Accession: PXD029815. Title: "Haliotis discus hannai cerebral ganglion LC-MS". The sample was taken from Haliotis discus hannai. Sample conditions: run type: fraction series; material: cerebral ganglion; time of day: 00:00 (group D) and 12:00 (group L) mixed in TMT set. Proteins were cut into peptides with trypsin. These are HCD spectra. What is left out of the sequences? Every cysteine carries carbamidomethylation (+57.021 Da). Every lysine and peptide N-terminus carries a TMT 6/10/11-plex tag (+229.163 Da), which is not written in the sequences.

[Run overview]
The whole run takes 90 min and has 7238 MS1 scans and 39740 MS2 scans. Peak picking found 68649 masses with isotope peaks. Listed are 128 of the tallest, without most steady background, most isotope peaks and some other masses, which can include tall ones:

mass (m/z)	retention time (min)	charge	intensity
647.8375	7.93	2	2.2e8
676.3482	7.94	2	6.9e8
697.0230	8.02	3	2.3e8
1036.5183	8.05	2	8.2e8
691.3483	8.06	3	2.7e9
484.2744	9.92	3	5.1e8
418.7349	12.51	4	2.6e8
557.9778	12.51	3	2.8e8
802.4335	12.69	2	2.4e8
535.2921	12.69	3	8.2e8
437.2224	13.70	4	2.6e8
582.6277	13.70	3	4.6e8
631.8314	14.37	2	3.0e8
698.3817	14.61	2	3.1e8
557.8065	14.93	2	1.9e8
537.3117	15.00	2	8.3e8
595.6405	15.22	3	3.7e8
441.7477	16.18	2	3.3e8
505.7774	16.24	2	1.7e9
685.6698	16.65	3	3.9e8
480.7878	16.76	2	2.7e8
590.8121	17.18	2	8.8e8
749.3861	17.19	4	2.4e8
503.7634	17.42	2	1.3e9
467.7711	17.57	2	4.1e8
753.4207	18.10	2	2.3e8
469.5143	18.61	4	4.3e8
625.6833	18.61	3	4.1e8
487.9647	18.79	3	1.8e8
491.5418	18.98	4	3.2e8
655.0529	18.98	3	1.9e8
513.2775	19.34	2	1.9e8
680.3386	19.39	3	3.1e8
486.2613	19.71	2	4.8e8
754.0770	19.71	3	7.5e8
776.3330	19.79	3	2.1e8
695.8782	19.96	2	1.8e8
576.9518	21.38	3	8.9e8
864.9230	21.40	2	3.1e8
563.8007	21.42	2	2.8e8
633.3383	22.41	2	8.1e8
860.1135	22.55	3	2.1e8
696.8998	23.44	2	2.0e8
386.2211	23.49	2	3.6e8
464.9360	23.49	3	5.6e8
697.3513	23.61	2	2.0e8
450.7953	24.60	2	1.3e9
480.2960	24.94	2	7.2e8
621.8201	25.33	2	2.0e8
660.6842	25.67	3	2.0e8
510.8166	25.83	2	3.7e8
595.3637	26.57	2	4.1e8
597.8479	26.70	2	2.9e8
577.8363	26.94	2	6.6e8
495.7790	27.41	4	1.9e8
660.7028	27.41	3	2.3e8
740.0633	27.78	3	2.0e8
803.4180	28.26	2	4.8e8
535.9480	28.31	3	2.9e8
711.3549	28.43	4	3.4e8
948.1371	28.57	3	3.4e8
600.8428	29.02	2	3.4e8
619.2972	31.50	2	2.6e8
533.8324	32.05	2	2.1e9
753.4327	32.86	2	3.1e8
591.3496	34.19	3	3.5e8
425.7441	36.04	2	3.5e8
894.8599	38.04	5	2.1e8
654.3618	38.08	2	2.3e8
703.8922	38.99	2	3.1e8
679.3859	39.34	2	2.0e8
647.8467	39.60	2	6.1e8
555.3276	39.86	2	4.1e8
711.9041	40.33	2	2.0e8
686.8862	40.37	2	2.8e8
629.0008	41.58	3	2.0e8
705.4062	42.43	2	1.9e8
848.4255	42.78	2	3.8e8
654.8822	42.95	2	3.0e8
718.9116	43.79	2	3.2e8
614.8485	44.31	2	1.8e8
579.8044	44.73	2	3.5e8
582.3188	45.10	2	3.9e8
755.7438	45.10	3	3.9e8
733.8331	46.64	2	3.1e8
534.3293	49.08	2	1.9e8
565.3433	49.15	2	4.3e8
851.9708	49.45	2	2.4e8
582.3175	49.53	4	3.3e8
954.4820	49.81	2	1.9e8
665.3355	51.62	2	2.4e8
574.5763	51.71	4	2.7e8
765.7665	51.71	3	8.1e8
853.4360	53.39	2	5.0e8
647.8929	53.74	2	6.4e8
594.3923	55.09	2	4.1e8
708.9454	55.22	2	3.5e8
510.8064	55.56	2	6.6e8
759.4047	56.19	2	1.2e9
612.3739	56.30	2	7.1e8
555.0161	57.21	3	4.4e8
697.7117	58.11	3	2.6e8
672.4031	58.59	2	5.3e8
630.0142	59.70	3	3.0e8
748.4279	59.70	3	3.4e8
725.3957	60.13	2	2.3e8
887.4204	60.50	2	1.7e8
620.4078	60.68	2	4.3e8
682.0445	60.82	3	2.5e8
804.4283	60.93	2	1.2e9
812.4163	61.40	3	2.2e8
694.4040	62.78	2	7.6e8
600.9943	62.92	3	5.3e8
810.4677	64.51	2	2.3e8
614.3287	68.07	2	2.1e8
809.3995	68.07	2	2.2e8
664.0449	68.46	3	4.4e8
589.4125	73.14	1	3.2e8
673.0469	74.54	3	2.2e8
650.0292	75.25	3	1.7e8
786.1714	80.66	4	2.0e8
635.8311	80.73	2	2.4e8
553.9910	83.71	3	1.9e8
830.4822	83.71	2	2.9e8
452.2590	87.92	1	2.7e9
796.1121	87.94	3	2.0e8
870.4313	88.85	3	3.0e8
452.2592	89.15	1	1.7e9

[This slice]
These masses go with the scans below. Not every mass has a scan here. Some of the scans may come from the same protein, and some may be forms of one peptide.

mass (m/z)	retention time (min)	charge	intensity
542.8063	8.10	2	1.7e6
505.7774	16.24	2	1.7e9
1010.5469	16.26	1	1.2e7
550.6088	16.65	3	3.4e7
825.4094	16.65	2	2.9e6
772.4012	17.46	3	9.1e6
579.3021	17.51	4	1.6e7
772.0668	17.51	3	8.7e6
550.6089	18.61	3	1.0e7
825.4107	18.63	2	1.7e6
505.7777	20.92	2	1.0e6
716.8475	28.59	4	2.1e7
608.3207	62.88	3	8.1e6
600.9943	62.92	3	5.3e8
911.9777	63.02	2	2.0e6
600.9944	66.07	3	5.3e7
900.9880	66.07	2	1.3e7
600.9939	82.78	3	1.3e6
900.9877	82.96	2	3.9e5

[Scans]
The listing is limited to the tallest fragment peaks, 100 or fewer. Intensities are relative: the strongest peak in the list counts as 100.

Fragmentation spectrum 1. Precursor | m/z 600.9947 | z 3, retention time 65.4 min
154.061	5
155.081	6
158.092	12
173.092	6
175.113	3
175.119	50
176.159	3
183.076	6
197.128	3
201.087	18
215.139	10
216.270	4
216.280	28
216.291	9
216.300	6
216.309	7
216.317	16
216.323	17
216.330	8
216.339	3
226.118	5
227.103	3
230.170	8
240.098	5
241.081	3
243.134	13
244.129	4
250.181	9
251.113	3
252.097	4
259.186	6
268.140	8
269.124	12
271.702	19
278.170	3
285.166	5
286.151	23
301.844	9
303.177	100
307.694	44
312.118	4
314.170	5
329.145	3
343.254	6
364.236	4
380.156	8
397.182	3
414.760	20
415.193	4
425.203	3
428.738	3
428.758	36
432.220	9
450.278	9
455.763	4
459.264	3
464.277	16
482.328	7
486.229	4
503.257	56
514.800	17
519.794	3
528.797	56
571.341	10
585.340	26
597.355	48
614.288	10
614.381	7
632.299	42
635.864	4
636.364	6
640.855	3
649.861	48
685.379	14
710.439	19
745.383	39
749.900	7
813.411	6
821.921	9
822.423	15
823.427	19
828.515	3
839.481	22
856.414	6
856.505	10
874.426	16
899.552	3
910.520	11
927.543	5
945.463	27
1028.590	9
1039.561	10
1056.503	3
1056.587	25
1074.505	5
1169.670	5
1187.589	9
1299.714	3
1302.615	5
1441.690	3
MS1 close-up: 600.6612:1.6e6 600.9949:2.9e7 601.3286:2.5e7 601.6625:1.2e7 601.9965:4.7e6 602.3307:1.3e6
Top candidate: IRDLEAELEAEQR
Conf.: high, 99%
Competing matches: none in contention
Assignments:
y1-NH3	158.092
EA-CO internal	173.092
y1	175.119
EA-H2O internal	183.076
EA internal	201.087
LE-CO internal	215.139
cleaved tag	230.170
LE internal	243.134
b2 2+	250.181
y2-H2O	285.166
y2-NH3	286.151
y2	303.177
b3 2+	307.694
LEA internal	314.170
AEQ internal	329.145
b1	343.254
b4 2+	364.236
y3-NH3	415.193
b5 2+	428.758
y3	432.220
b6-NH3 2+	455.763
b6 2+	464.277
b2-NH3	482.328
y4-NH3	486.229
y4	503.257
b7-H2O 2+	519.794
b7 2+	528.797
b8 2+	585.340
b3-NH3	597.355
y5-H2O	614.288
b3	614.381
y5	632.299
b9-H2O 2+	640.855
b9 2+	649.861
b10 2+	685.379
b4-NH3	710.439
y6	745.383
b11 2+	749.900
a5	828.515
b5-NH3	839.481
y7-H2O	856.414
b5	856.505
y7	874.426
a6	899.552
b6-NH3	910.520
b6	927.543
y8	945.463
a7	1028.590
b7-NH3	1039.561
y9-H2O	1056.503
b7	1056.587
y9	1074.505
b8	1169.670
y10	1187.589
y11	1302.615
y12-NH3	1441.690

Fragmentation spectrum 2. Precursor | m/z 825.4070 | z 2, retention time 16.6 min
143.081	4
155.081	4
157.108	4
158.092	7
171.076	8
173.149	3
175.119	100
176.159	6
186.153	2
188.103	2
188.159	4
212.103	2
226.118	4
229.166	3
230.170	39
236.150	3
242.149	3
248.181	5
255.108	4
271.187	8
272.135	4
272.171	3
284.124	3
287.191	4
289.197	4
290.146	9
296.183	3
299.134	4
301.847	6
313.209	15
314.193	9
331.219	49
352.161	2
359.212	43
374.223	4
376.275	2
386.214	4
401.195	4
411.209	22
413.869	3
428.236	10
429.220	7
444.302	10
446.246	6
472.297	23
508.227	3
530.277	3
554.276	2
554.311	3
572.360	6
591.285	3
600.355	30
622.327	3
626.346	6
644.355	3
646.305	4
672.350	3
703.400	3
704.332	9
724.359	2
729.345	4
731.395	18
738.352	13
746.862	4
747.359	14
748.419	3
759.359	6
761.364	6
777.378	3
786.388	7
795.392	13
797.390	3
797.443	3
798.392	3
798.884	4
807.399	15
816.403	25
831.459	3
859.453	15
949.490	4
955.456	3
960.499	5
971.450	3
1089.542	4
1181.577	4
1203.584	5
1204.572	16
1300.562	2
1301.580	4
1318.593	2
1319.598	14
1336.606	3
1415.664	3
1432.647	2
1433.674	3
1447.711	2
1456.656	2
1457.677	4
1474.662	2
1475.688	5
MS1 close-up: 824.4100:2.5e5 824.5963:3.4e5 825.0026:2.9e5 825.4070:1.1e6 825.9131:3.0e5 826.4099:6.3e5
Top candidate: EIQMQTEDDRR
Conf.: high, 99%
Competing matches: none in contention
Assignments:
y1-H2O	157.108
y1-NH3	158.092
y1	175.119
cleaved tag	230.170
IQ internal	242.149
DR internal	272.135
y2-H2O	313.209
y2-NH3	314.193
y2	331.219
b1	359.212
y3-H2O	428.236
y3-NH3	429.220
a2	444.302
y3	446.246
b2	472.297
a3	572.360
b3	600.355
y10 2+	646.305
a4	703.400
b10-H2O 2+	729.345
b4	731.395
b10 2+	738.352
p-H2O 2+	816.403
a5	831.459
b5	859.453
b6	960.499
b7	1089.542
b8	1204.572
b9-H2O	1301.580
b9	1319.598
a10	1447.711
b10-H2O	1457.677
b10	1475.688

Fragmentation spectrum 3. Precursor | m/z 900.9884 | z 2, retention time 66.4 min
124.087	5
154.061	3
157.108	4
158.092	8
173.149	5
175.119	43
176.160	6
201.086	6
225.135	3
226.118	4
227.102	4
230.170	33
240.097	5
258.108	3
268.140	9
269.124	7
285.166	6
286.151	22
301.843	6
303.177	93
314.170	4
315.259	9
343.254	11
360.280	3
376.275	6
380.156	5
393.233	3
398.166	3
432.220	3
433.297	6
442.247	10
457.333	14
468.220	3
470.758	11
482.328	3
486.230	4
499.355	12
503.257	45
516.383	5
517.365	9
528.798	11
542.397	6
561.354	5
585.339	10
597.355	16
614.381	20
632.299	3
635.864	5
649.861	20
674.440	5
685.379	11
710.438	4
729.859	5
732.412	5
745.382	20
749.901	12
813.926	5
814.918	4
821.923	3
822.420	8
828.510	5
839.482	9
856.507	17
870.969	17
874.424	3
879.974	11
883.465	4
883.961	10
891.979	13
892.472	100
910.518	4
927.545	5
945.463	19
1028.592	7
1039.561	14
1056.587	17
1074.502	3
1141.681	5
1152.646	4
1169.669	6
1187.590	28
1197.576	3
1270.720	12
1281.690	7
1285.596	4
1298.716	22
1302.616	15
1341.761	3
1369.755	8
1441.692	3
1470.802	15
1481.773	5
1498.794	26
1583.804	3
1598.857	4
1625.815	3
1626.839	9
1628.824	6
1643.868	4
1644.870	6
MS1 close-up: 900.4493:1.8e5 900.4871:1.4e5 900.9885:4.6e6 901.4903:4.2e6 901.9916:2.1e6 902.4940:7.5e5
Same neutral mass as scan 1, at another charge. The peaks in common include that scan's y4, y5, y6, y7, y8, y9, y10 and y11.
Top candidate: IRDLEAELEAEQR
Conf.: high, 99%
Competing matches: none in contention
Assignments:
y1-H2O	157.108
y1-NH3	158.092
y1	175.119
EA internal	201.086
cleaved tag	230.170
EQ-H2O internal	240.097
EQ internal	258.108
y2-H2O	285.166
y2-NH3	286.151
y2	303.177
LEA internal	314.170
a1	315.259
b1	343.254
y3	432.220
b2-NH3	482.328
y4-NH3	486.230
b2	499.355
y4	503.257
b7 2+	528.798
b8 2+	585.339
b3-NH3	597.355
b3	614.381
y5	632.299
b9 2+	649.861
b10 2+	685.379
b4-NH3	710.438
y12 2+	729.859
y6	745.382
b11 2+	749.901
b12 2+	813.926
a5	828.510
b5-NH3	839.482
b5	856.507
y7	874.424
p-H2O 2+	891.979
p-NH3 2+	892.472
b6-NH3	910.518
b6	927.545
y8	945.463
a7	1028.592
b7-NH3	1039.561
b7	1056.587
y9	1074.502
a8	1141.681
b8-NH3	1152.646
b8	1169.669
y10	1187.590
a9	1270.720
b9-NH3	1281.690
y11-NH3	1285.596
b9	1298.716
y11	1302.616
a10	1341.761
b10	1369.755
y12-NH3	1441.692
a11	1470.802
b11-NH3	1481.773
b11	1498.794
a12	1598.857
b12	1626.839

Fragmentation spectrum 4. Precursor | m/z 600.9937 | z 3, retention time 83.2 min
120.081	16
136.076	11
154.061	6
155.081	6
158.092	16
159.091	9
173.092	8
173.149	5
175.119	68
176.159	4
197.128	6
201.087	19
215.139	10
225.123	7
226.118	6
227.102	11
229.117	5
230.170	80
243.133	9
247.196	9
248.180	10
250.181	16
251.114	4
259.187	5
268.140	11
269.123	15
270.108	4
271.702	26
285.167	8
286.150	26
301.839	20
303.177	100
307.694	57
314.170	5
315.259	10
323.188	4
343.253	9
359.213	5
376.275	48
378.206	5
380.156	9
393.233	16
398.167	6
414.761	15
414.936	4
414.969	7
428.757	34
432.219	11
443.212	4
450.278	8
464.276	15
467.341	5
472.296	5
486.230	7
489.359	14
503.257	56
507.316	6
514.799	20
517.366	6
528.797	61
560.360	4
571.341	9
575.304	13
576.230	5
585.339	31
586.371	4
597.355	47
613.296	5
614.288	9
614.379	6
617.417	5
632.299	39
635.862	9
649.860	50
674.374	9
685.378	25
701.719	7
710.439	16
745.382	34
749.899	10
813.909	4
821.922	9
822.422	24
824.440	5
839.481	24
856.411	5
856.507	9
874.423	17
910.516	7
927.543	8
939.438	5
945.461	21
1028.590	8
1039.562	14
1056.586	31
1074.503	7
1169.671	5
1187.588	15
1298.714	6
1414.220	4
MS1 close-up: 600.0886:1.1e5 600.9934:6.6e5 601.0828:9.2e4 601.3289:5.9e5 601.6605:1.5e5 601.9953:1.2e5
Same neutral mass as scan 3, at another charge, but 17 min later. The peaks in common include that scan's y3, y4, y5, y6, y7, y8, y9 and y10.
Top candidate: IRDLEAELEAEQR
Conf.: high, 99%
Competing matches: none in contention
Assignments:
y1-NH3	158.092
EA-CO internal	173.092
y1	175.119
EA internal	201.087
LE-CO internal	215.139
LE-H2O internal	225.123
DL internal	229.117
cleaved tag	230.170
LE internal	243.133
b2 2+	250.181
y2-H2O	285.167
y2-NH3	286.150
y2	303.177
b3 2+	307.694
LEA internal	314.170
a1	315.259
b1	343.253
b5 2+	428.757
y3	432.219
LEAE internal	443.212
b6 2+	464.276
y4-NH3	486.230
y4	503.257
b7 2+	528.797
b8 2+	585.339
b3-NH3	597.355
y5-H2O	614.288
b3	614.379
y5	632.299
b9 2+	649.860
b10 2+	685.378
b4-NH3	710.439
y6	745.382
b11 2+	749.899
b5-NH3	839.481
y7-H2O	856.411
b5	856.507
y7	874.423
b6-NH3	910.516
b6	927.543
y8	945.461
a7	1028.590
b7-NH3	1039.562
b7	1056.586
y9	1074.503
b8	1169.671
y10	1187.588
b9	1298.714

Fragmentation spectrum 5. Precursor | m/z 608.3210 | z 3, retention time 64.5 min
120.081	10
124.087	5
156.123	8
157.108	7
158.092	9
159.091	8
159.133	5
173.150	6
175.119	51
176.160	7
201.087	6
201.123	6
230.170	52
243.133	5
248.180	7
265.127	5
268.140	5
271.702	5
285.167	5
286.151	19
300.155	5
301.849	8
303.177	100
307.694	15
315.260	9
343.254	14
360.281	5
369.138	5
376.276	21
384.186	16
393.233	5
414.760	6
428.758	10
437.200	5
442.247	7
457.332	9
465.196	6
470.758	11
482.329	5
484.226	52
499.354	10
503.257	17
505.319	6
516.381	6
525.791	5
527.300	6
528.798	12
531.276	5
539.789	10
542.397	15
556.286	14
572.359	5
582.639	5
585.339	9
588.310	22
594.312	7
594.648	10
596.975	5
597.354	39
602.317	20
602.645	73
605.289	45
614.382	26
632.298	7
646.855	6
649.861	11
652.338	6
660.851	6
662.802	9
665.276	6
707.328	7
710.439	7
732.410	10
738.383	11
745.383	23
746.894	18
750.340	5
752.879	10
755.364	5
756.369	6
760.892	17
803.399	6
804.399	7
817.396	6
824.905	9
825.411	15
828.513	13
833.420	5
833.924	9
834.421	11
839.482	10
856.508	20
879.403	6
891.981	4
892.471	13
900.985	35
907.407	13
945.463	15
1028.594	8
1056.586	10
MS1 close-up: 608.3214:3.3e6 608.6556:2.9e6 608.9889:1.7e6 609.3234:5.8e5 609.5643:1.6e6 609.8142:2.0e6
Against scan 1, this peptide measures about 21.98 Da heavier. The peaks in common include that scan's b5, b5 2+, b7, b7 2+, b8 2+, b9 2+, y1 and y2. Moved by the same mass, divided by the ion's charge: scan 1's b11 2+ to 760.892.
Top candidate: IRDLEAELEAEQR, carrying a sodium ion in place of a proton (+21.982 Da) at an undetermined site
Conf.: fairly high, 90%
Competing matches: none in contention
Assignments:
y1-H2O	157.108
y1-NH3	158.092
y1	175.119
EA internal	201.087
cleaved tag	230.170
LE internal	243.133
y2-H2O	285.167
y2-NH3	286.151
y2	303.177
b3 2+	307.694
a1	315.260
b1	343.254
y6 2+	384.186
b5 2+	428.758
LEAE(na) internal	465.196
b2-NH3	482.329
y8 2+	484.226
b2	499.354
b7 2+	528.798
b8 2+	585.339
b3-NH3	597.354
p-H2O 3+	602.317
p-NH3 3+	602.645
y10 2+	605.289
b3	614.382
b9 2+	649.861
y11 2+	662.802
b4-NH3	710.439
y6-NH3	750.340
b11 2+	760.892
a5	828.513
b5-NH3	839.482
b5	856.508
a7	1028.594
b7	1056.586

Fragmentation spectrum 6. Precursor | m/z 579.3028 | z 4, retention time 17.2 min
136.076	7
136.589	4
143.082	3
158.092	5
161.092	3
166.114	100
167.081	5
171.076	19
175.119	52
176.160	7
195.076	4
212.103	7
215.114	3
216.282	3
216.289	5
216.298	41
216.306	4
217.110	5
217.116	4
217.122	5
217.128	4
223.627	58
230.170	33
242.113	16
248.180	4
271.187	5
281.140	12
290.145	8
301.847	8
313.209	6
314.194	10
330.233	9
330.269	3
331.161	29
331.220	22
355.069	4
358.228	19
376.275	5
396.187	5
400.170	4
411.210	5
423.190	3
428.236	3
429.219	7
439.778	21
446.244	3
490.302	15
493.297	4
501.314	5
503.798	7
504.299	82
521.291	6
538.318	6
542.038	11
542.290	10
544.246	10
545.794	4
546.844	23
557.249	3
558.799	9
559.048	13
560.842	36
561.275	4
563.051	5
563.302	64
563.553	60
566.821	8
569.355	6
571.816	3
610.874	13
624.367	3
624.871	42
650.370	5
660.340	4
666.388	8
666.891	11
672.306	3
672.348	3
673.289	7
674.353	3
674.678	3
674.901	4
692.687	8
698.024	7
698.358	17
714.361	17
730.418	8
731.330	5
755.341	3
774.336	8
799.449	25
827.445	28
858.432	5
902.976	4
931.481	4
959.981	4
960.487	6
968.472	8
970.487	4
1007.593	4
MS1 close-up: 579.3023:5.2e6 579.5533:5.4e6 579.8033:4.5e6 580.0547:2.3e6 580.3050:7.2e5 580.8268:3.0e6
Against scan 2, the neutral mass is about 664.38 Da heavier. The peaks in common include that scan's y1, y2 and y3.
Top candidate: QYKEIQM(ox)QTEDDRR
Conf.: high, 99%
Competing matches: none in contention
Assignments:
Y immonium	136.076
y1-NH3	158.092
y2 2+	166.114
y1	175.119
y3-NH3 2+	215.114
y3 2+	223.627
cleaved tag	230.170
y4 2+	281.140
y2-H2O	313.209
y2-NH3	314.194
a1	330.233
y2	331.220
b1	358.228
y6 2+	396.187
y3-H2O	428.236
y3-NH3	429.219
b3 2+	439.778
y3	446.244
a2	493.297
b4 2+	504.299
b2	521.291
y4-NH3	544.246
b5 2+	560.842
y4	561.275
p-CH4SO 4+	563.302
p-CH4SO 4+ 13C	563.553
b6 2+	624.871
YKE internal	650.370
y5-H2O	672.306
y5-NH3	673.289
y6-NH3	774.336
b4	1007.593

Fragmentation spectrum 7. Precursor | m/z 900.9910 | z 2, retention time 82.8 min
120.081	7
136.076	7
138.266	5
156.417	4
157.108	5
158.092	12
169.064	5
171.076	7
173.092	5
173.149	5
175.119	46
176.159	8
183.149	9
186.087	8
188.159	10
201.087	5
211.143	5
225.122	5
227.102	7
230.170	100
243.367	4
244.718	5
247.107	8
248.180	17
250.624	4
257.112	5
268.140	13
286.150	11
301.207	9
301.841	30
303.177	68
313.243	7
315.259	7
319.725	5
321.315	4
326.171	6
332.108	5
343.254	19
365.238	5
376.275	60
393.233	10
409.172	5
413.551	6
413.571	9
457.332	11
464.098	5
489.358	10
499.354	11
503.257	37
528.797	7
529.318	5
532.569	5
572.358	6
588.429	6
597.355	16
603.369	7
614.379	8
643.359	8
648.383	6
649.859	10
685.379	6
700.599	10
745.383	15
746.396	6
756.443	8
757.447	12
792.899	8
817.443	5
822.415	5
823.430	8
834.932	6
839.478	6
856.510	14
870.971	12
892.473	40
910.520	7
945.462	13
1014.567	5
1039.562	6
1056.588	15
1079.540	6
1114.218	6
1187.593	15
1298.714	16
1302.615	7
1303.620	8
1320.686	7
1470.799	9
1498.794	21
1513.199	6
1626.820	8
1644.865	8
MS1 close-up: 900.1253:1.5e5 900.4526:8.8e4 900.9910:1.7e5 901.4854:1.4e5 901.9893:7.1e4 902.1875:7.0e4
Same neutral mass as scan 1, in a different charge state, but 17 min later. The peaks in common include scan 1's b10 2+, y1, y2, y4, y6, y8, y10 and y11.
Top candidate: IRDLEAELEAEQR
Conf.: high, 99%
Competing matches: none in contention
Assignments:
y1-H2O	157.108
y1-NH3	158.092
EA-CO internal	173.092
y1	175.119
EA internal	201.087
cleaved tag	230.170
y2-NH3	286.150
y2	303.177
a1	315.259
b1	343.254
b2	499.354
y4	503.257
b7 2+	528.797
b3-NH3	597.355
b3	614.379
b9 2+	649.859
b10 2+	685.379
y6	745.383
b5-NH3	839.478
b5	856.510
p-NH3 2+	892.473
b6-NH3	910.520
y8	945.462
b7-NH3	1039.562
b7	1056.588
y10	1187.593
b9	1298.714
y11	1302.615
y11 13C	1303.620
a11	1470.799
b11	1498.794

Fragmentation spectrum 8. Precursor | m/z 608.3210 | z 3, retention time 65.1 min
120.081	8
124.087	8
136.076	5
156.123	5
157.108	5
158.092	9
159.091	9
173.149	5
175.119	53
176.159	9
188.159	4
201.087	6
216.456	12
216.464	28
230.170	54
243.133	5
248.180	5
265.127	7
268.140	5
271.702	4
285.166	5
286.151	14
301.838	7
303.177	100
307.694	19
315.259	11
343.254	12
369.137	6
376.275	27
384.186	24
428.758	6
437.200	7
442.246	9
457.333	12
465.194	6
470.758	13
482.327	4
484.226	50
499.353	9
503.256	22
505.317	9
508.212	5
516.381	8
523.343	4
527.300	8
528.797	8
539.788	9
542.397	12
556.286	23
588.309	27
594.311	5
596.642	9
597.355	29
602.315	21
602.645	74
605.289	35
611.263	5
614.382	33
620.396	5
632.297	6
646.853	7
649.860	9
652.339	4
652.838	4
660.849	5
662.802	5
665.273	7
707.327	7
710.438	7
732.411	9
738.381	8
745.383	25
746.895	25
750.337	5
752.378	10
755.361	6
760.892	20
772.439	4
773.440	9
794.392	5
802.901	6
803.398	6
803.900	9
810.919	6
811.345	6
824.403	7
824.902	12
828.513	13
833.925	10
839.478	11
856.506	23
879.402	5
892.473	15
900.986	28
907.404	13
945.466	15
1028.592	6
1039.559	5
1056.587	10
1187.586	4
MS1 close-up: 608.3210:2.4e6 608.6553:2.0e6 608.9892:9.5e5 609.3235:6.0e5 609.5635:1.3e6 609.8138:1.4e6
The same precursor as scan 5. A modification may sit on another residue here, which would move the fragments between the two sites. Recurring here: scan 5's b7 2+, b11 2+, y1, y2, y6 2+, y8 2+, y10 2+ and y11 2+.
Top candidate: IRDLEAELEAEQR + a sodium ion in place of a proton (+21.982 Da) (site open)
Conf.: fairly high, 90%
Competing matches: none in contention
Assignments:
y1-H2O	157.108
y1-NH3	158.092
y1	175.119
EA internal	201.087
cleaved tag	230.170
LE internal	243.133
y2-H2O	285.166
y2-NH3	286.151
y2	303.177
b3 2+	307.694
a1	315.259
b1	343.254
y6 2+	384.186
b5 2+	428.758
AELE(na) internal	465.194
b2-NH3	482.327
y8 2+	484.226
b2	499.353
y4	503.256
b7 2+	528.797
b3-NH3	597.355
p-H2O 3+	602.315
p-NH3 3+	602.645
y10 2+	605.289
b3	614.382
b9-NH3 2+	652.339
b9-NH3 2+ 13C	652.838
b9 2+	660.849
y11 2+	662.802
b4-NH3	710.438
y6-NH3	750.337
b11-NH3 2+	752.378
b11 2+	760.892
a5	828.513
b5-NH3	839.478
b5	856.506
a7	1028.592
b7-NH3	1039.559
b7	1056.587

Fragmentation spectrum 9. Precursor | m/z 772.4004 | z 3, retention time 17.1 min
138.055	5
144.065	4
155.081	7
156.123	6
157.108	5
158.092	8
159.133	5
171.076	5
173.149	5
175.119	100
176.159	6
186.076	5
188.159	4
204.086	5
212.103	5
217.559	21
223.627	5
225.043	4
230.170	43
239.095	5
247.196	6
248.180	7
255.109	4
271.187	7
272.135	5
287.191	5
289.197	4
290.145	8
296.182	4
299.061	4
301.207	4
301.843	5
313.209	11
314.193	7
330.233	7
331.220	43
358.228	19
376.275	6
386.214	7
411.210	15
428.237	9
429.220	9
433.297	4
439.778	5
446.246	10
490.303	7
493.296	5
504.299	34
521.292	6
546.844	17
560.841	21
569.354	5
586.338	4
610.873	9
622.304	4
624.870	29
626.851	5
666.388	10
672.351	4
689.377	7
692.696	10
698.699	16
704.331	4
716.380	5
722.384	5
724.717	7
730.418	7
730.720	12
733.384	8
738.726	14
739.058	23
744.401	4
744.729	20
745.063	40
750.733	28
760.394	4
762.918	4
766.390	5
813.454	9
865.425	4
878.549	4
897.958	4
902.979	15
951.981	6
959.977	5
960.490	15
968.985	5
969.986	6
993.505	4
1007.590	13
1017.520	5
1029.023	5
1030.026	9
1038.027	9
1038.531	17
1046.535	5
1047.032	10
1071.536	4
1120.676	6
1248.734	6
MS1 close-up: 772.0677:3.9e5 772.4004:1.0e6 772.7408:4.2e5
Top candidate: QYKEIQM(ox)QTEDDRR with an M+1 precursor
Conf.: high, 98%
Competing matches: none in contention
Assignments:
y1-H2O	157.108
y1-NH3	158.092
y1	175.119
y3 2+	223.627
cleaved tag	230.170
y4-H2O 2+	272.135
y2-H2O	313.209
y2-NH3	314.193
a1	330.233
y2	331.220
b1	358.228
y3-H2O	428.237
y3-NH3	429.220
b3 2+	439.778
y3	446.246
a2	493.296
b4 2+	504.299
b2	521.292
b5 2+	560.841
b6 2+	624.870
b7-H2O 2+	689.377
p-CH4SO 3+	750.733
p-NH3 3+	766.390
b3	878.549
y13-H2O 2+	969.986
b4	1007.590
b5	1120.676
b6	1248.734

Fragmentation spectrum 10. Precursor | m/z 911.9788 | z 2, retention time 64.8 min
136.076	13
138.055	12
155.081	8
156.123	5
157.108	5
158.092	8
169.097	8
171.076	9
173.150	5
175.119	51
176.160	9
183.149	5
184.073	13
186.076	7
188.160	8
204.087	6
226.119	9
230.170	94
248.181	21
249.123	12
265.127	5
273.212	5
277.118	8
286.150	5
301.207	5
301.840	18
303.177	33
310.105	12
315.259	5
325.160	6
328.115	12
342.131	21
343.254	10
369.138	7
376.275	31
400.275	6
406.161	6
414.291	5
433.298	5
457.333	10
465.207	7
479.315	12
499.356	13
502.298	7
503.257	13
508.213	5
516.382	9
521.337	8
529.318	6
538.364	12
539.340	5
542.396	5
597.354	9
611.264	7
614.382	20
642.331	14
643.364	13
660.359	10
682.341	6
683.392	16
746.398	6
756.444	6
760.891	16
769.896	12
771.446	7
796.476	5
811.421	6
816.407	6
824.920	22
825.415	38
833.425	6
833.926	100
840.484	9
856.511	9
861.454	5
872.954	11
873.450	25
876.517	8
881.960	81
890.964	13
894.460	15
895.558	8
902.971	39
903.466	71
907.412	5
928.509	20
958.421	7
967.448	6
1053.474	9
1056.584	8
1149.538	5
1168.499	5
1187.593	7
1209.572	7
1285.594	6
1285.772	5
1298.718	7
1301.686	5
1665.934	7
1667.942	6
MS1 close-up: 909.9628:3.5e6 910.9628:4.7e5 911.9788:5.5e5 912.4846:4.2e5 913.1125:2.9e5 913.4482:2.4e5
Same neutral mass as scan 5, in a different charge state and at about the same time. Recurring here: that scan's b1, b2, b3, b5, b7, b11 2+, y1 and y2.
Top candidate: IRDLEAELEAEQR plus a sodium ion in place of a proton (+21.982 Da), site not determined
Conf.: fairly high, 90%
Competing matches: none in contention
Assignments:
y1-H2O	157.108
y1-NH3	158.092
y1	175.119
cleaved tag	230.170
y2-NH3	286.150
y2	303.177
a1	315.259
b1	343.254
b2	499.356
y4-NH3	508.213
b3-NH3	597.354
b3	614.382
b11 2+	760.891
b12-NH3 2+	816.407
b12 2+	824.920
b12 2+ 13C	825.415
b5	856.511
p-H2O 2+	902.971
p-NH3 2+	903.466
y8	967.448
b7	1056.584
y10	1209.572
b9	1298.718

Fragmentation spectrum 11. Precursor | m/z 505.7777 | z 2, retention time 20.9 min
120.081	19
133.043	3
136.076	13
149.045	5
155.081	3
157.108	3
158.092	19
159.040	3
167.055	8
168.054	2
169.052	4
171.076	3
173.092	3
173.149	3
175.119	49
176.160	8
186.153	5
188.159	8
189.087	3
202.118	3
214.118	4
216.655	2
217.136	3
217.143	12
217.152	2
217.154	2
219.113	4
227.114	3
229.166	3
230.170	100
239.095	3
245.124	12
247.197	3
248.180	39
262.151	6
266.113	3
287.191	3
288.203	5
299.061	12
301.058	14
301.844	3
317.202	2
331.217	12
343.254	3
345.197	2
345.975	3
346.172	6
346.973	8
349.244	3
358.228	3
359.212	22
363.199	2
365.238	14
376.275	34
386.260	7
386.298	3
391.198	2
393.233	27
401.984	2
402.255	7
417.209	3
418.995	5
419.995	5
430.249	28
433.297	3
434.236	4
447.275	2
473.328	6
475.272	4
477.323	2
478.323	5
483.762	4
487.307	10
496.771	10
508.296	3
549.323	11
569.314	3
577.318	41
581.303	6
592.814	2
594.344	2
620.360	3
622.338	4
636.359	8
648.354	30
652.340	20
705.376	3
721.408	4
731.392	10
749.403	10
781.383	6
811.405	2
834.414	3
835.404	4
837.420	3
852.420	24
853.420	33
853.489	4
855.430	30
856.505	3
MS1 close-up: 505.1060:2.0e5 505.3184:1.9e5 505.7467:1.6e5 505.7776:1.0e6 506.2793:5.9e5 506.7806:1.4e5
Top candidate: EAFATSR
Conf.: high, 99%
Competing matches: none in contention
Assignments:
F immonium	120.081
y1-H2O	157.108
y1-NH3	158.092
y1	175.119
cleaved tag	230.170
y2-NH3	245.124
y2	262.151
a1	331.217
y3-NH3	346.172
b1	359.212
y3	363.199
AFAT internal	391.198
a2	402.255
y4-NH3	417.209
b2	430.249
y4	434.236
p-H2O 2+	496.771
a3	549.323
b3	577.318
y5	581.303
a4	620.360
b4	648.354
y6	652.340
a5	721.408
b5-H2O	731.392
b5	749.403

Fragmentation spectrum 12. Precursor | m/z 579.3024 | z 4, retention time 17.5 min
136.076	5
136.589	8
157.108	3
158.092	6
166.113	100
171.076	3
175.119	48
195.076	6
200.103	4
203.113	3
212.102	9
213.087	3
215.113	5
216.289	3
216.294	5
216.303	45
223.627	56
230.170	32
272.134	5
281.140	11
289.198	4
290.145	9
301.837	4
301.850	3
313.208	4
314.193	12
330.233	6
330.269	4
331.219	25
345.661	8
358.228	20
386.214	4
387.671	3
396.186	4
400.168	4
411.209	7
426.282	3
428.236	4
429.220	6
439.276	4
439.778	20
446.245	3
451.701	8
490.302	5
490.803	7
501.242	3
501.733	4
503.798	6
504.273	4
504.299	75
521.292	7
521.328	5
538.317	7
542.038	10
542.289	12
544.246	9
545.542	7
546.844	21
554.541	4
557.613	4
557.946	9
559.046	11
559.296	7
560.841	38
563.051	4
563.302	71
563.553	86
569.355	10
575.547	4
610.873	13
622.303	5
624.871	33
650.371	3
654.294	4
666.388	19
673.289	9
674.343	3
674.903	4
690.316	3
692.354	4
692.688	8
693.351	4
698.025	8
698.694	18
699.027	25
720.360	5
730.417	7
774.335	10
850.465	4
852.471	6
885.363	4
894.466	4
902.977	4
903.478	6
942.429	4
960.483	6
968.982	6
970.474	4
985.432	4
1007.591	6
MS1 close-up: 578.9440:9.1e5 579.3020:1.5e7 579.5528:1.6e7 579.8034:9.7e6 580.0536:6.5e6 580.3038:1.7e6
The same precursor as scan 6 and at about the same time. Recurring here: scan 6's b6 2+, y1, y2, y2 2+, y3, y3 2+, y4 2+ and y6 2+.
Top candidate: QYKEIQM(ox)QTEDDRR
Conf.: high, 99%
Competing matches: none in contention
Assignments:
Y immonium	136.076
y1-H2O	157.108
y1-NH3	158.092
y2 2+	166.113
y1	175.119
y3-NH3 2+	215.113
y3 2+	223.627
cleaved tag	230.170
y4-H2O 2+	272.134
y4 2+	281.140
y2-H2O	313.208
y2-NH3	314.193
a1	330.233
y2	331.219
y5 2+	345.661
b1	358.228
y6-NH3 2+	387.671
y6 2+	396.186
y3-H2O	428.236
y3-NH3	429.220
b3 2+	439.778
y3	446.245
y7-NH3 2+	451.701
b4 2+	504.299
b2	521.292
YK internal	521.328
y4-NH3	544.246
b5 2+	560.841
p-CH4SO 4+	563.302
p-CH4SO 4+ 13C	563.553
b6 2+	624.871
YKE internal	650.371
y5-NH3	673.289
y5	690.316
y6-NH3	774.335
y13-NH3 2+	970.474
b4	1007.591

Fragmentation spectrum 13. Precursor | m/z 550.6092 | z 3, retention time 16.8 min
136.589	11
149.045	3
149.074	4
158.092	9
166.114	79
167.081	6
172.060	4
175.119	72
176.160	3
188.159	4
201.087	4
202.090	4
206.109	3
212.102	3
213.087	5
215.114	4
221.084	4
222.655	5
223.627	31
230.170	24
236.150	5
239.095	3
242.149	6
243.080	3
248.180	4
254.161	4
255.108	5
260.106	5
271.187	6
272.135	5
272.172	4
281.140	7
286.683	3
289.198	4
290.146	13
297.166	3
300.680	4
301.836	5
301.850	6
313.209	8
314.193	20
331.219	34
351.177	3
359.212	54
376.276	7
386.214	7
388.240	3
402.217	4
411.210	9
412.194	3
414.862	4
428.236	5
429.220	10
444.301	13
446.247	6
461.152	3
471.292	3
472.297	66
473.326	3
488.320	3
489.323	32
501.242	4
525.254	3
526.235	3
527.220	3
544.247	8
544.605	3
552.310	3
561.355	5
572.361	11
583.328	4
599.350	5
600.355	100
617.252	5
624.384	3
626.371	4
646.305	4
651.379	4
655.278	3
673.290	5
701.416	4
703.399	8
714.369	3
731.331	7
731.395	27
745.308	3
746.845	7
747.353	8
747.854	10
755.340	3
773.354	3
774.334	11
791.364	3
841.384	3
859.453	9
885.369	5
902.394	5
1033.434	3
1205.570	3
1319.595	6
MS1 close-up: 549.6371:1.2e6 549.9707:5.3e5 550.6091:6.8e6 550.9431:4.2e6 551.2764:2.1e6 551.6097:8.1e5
Same neutral mass as scan 2, at another charge and at about the same time. The peaks in common include scan 2's b3, b4, b5, b9, y1, y2, y3 and y10 2+.
Top candidate: EIQMQTEDDRR
Conf.: high, 99%
Competing matches: none in contention
Assignments:
y1-NH3	158.092
y2 2+	166.114
y1	175.119
y3-NH3 2+	215.114
y3 2+	223.627
cleaved tag	230.170
IQ internal	242.149
QM internal	260.106
y4-H2O 2+	272.135
y4 2+	281.140
y2-H2O	313.209
y2-NH3	314.193
y2	331.219
b1	359.212
y3-H2O	428.236
y3-NH3	429.220
a2	444.301
y3	446.247
TEDD internal	461.152
b2	472.297
y4-NH3	544.247
p-H2O 3+	544.605
a3	572.361
b3-NH3	583.328
b3	600.355
y10 2+	646.305
y5-NH3	673.290
a4	703.399
b4-NH3	714.369
b4	731.395
y6-H2O	773.354
y6-NH3	774.334
y6	791.364
b5	859.453
y7-NH3	902.394
y8-NH3	1033.434
b9	1319.595

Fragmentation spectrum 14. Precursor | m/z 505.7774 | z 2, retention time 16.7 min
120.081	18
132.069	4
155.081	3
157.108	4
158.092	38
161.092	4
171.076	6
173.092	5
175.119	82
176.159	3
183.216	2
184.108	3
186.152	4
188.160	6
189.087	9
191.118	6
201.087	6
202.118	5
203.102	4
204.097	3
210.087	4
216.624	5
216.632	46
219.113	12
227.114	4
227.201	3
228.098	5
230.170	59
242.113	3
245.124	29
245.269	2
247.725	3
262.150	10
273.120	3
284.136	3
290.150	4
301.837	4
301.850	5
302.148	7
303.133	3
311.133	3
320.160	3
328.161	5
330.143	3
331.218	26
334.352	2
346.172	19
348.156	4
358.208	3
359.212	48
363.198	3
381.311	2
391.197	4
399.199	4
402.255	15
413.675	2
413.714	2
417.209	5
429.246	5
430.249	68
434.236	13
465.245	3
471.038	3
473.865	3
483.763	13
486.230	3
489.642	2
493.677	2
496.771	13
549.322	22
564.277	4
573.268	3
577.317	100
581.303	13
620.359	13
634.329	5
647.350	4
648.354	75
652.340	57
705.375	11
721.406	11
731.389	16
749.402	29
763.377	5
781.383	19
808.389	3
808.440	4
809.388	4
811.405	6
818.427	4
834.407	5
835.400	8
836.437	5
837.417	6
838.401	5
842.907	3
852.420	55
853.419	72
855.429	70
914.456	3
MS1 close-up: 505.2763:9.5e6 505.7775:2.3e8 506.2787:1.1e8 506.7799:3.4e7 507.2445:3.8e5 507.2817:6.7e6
Same precursor as scan 11, but 4 min earlier. Shared peaks include scan 11's b4, b5, y1, y2, y3, y4, y5 and y6.
Top candidate: EAFATSR
Conf.: high, 99%
Competing matches: none in contention
Assignments:
F immonium	120.081
AT-H2O internal	155.081
y1-H2O	157.108
y1-NH3	158.092
TS-CO internal	161.092
TS-H2O internal	171.076
AT internal	173.092
y1	175.119
TS internal	189.087
AF-CO internal	191.118
AF internal	219.113
cleaved tag	230.170
y2-NH3	245.124
y2	262.150
AFA internal	290.150
FAT-H2O internal	302.148
FAT internal	320.160
a1	331.218
y3-NH3	346.172
b1	359.212
y3	363.198
AFAT internal	391.197
a2	402.255
y4-NH3	417.209
b2	430.249
y4	434.236
p-H2O 2+	496.771
a3	549.322
y5-NH3	564.277
b3	577.317
y5	581.303
a4	620.359
y6-H2O	634.329
b4	648.354
y6	652.340
a5	721.406
b5-H2O	731.389
b5	749.402
a6	808.440
b6-H2O	818.427
b6	836.437

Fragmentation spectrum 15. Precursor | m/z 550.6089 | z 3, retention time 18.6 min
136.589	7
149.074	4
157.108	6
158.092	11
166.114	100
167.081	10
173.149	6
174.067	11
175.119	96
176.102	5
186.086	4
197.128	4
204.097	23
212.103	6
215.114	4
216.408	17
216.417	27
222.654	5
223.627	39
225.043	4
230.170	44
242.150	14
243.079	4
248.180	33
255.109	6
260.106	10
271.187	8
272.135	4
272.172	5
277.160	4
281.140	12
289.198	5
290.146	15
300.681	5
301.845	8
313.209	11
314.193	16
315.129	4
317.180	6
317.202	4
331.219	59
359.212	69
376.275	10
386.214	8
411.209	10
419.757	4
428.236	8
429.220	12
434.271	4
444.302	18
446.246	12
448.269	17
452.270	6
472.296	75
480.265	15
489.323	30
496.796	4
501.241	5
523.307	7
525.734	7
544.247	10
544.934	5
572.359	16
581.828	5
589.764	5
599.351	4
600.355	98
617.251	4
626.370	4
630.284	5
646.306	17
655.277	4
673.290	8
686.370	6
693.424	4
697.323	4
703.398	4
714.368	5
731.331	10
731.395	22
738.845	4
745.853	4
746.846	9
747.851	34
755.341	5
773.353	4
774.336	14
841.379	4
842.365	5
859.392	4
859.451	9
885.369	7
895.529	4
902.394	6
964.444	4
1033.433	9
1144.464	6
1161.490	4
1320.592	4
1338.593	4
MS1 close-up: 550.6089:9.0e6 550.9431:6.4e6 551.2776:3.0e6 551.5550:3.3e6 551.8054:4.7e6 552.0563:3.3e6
The same precursor as scan 13, but 2 min later. Recurring here: that scan's b5, y1, y2, y2 2+, y3, y3 2+, y4 2+ and y10 2+.
Top candidate: EIQMQTEDDRR
Conf.: high, 99%
Competing matches: none in contention
Assignments:
y1-H2O	157.108
y1-NH3	158.092
y2 2+	166.114
y1	175.119
y3-NH3 2+	215.114
y3 2+	223.627
cleaved tag	230.170
IQ internal	242.150
QM internal	260.106
y4-H2O 2+	272.135
y4 2+	281.140
y2-H2O	313.209
y2-NH3	314.193
y2	331.219
b1	359.212
y3-H2O	428.236
y3-NH3	429.220
a2	444.302
y3	446.246
b2	472.296
y8 2+	525.734
y4-NH3	544.247
p-NH3 3+	544.934
a3	572.359
y9 2+	589.764
b3	600.355
y10 2+	646.306
y5-NH3	673.290
a4	703.398
b4-NH3	714.368
b4	731.395
y6-H2O	773.353
y6-NH3	774.336
b5	859.451
y7-NH3	902.394
y8-NH3	1033.433
y9-NH3	1161.490

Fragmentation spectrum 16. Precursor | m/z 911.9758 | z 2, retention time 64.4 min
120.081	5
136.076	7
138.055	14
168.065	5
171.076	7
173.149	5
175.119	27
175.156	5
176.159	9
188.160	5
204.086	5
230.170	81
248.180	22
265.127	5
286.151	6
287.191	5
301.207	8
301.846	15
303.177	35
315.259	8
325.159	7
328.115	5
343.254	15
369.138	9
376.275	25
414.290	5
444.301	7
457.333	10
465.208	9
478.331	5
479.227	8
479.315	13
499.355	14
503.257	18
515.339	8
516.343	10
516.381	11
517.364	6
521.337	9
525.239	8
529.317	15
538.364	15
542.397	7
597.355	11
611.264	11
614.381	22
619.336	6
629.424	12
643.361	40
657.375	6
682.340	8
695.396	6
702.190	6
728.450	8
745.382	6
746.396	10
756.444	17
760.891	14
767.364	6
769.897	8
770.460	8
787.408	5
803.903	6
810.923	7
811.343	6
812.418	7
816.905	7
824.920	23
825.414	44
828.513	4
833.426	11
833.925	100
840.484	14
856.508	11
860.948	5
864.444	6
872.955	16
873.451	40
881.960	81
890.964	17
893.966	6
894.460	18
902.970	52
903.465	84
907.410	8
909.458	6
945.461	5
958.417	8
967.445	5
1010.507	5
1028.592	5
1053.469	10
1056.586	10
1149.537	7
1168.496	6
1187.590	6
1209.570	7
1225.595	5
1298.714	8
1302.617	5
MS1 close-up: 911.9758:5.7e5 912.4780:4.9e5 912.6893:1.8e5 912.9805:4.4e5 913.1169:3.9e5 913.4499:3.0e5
Same neutral mass as scan 5, in a different charge state and at about the same time. Shared peaks include scan 5's b1, b2, b3, b5, b7, b11 2+, y1 and y2.
Top candidate: IRDLEAELEAEQR with a sodium ion in place of a proton (+21.982 Da) (unlocalised)
Conf.: fairly high, 90%
Competing matches: none in contention
Assignments:
y1	175.119
cleaved tag	230.170
y2-NH3	286.151
y2	303.177
a1	315.259
b1	343.254
b2	499.355
y4	525.239
b3-NH3	597.355
b3	614.381
b11 2+	760.891
y6	767.364
b12 2+	824.920
b12 2+ 13C	825.414
a5	828.513
b5	856.508
p-H2O 2+	902.970
p-NH3 2+	903.465
y8	967.445
a7	1028.592
b7	1056.586
y10	1209.570
b9	1298.714

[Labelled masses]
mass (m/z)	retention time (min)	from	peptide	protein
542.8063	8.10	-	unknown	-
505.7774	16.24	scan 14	EAFATSR	Paramyosin (A0A286QYA2)
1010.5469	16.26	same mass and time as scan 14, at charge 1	EAFATSR	Paramyosin (A0A286QYA2)
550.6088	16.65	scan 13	EIQMQTEDDRR	Paramyosin (A0A286QYA2)
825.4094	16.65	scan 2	EIQMQTEDDRR	Paramyosin (A0A286QYA2)
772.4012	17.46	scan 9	QYKEIQM(ox)QTEDDRR with an M+1 precursor	Paramyosin (A0A286QYA2)
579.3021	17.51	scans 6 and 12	QYKEIQM(ox)QTEDDRR	Paramyosin (A0A286QYA2)
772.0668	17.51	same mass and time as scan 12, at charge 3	QYKEIQM(ox)QTEDDRR	Paramyosin (A0A286QYA2)
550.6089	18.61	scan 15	EIQMQTEDDRR	Paramyosin (A0A286QYA2)
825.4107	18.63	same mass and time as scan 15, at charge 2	EIQMQTEDDRR	Paramyosin (A0A286QYA2)
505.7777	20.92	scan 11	EAFATSR	Paramyosin (A0A286QYA2)
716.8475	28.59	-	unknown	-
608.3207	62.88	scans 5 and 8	IRDLEAELEAEQR with a sodium ion in place of a proton (+21.982 Da) (unlocalised)	Paramyosin (A0A286QYA2)
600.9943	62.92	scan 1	IRDLEAELEAEQR	Paramyosin (A0A286QYA2)
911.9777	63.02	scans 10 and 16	IRDLEAELEAEQR plus a sodium ion in place of a proton (+21.982 Da), site not determined	Paramyosin (A0A286QYA2)
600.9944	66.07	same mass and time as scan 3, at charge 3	IRDLEAELEAEQR	Paramyosin (A0A286QYA2)
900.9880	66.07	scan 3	IRDLEAELEAEQR	Paramyosin (A0A286QYA2)
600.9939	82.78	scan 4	IRDLEAELEAEQR	Paramyosin (A0A286QYA2)
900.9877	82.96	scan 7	IRDLEAELEAEQR	Paramyosin (A0A286QYA2)

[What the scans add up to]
- Scans 1, 2, 3, 4, 5, 6, 7, 8, 9, 10, 11, 12, 13, 14, 15 and 16: 4 peptides of Paramyosin (A0A286QYA2, Haliotis discus). These scans cover residues 742-754, 758-764 and 769-782 of its 860 residues.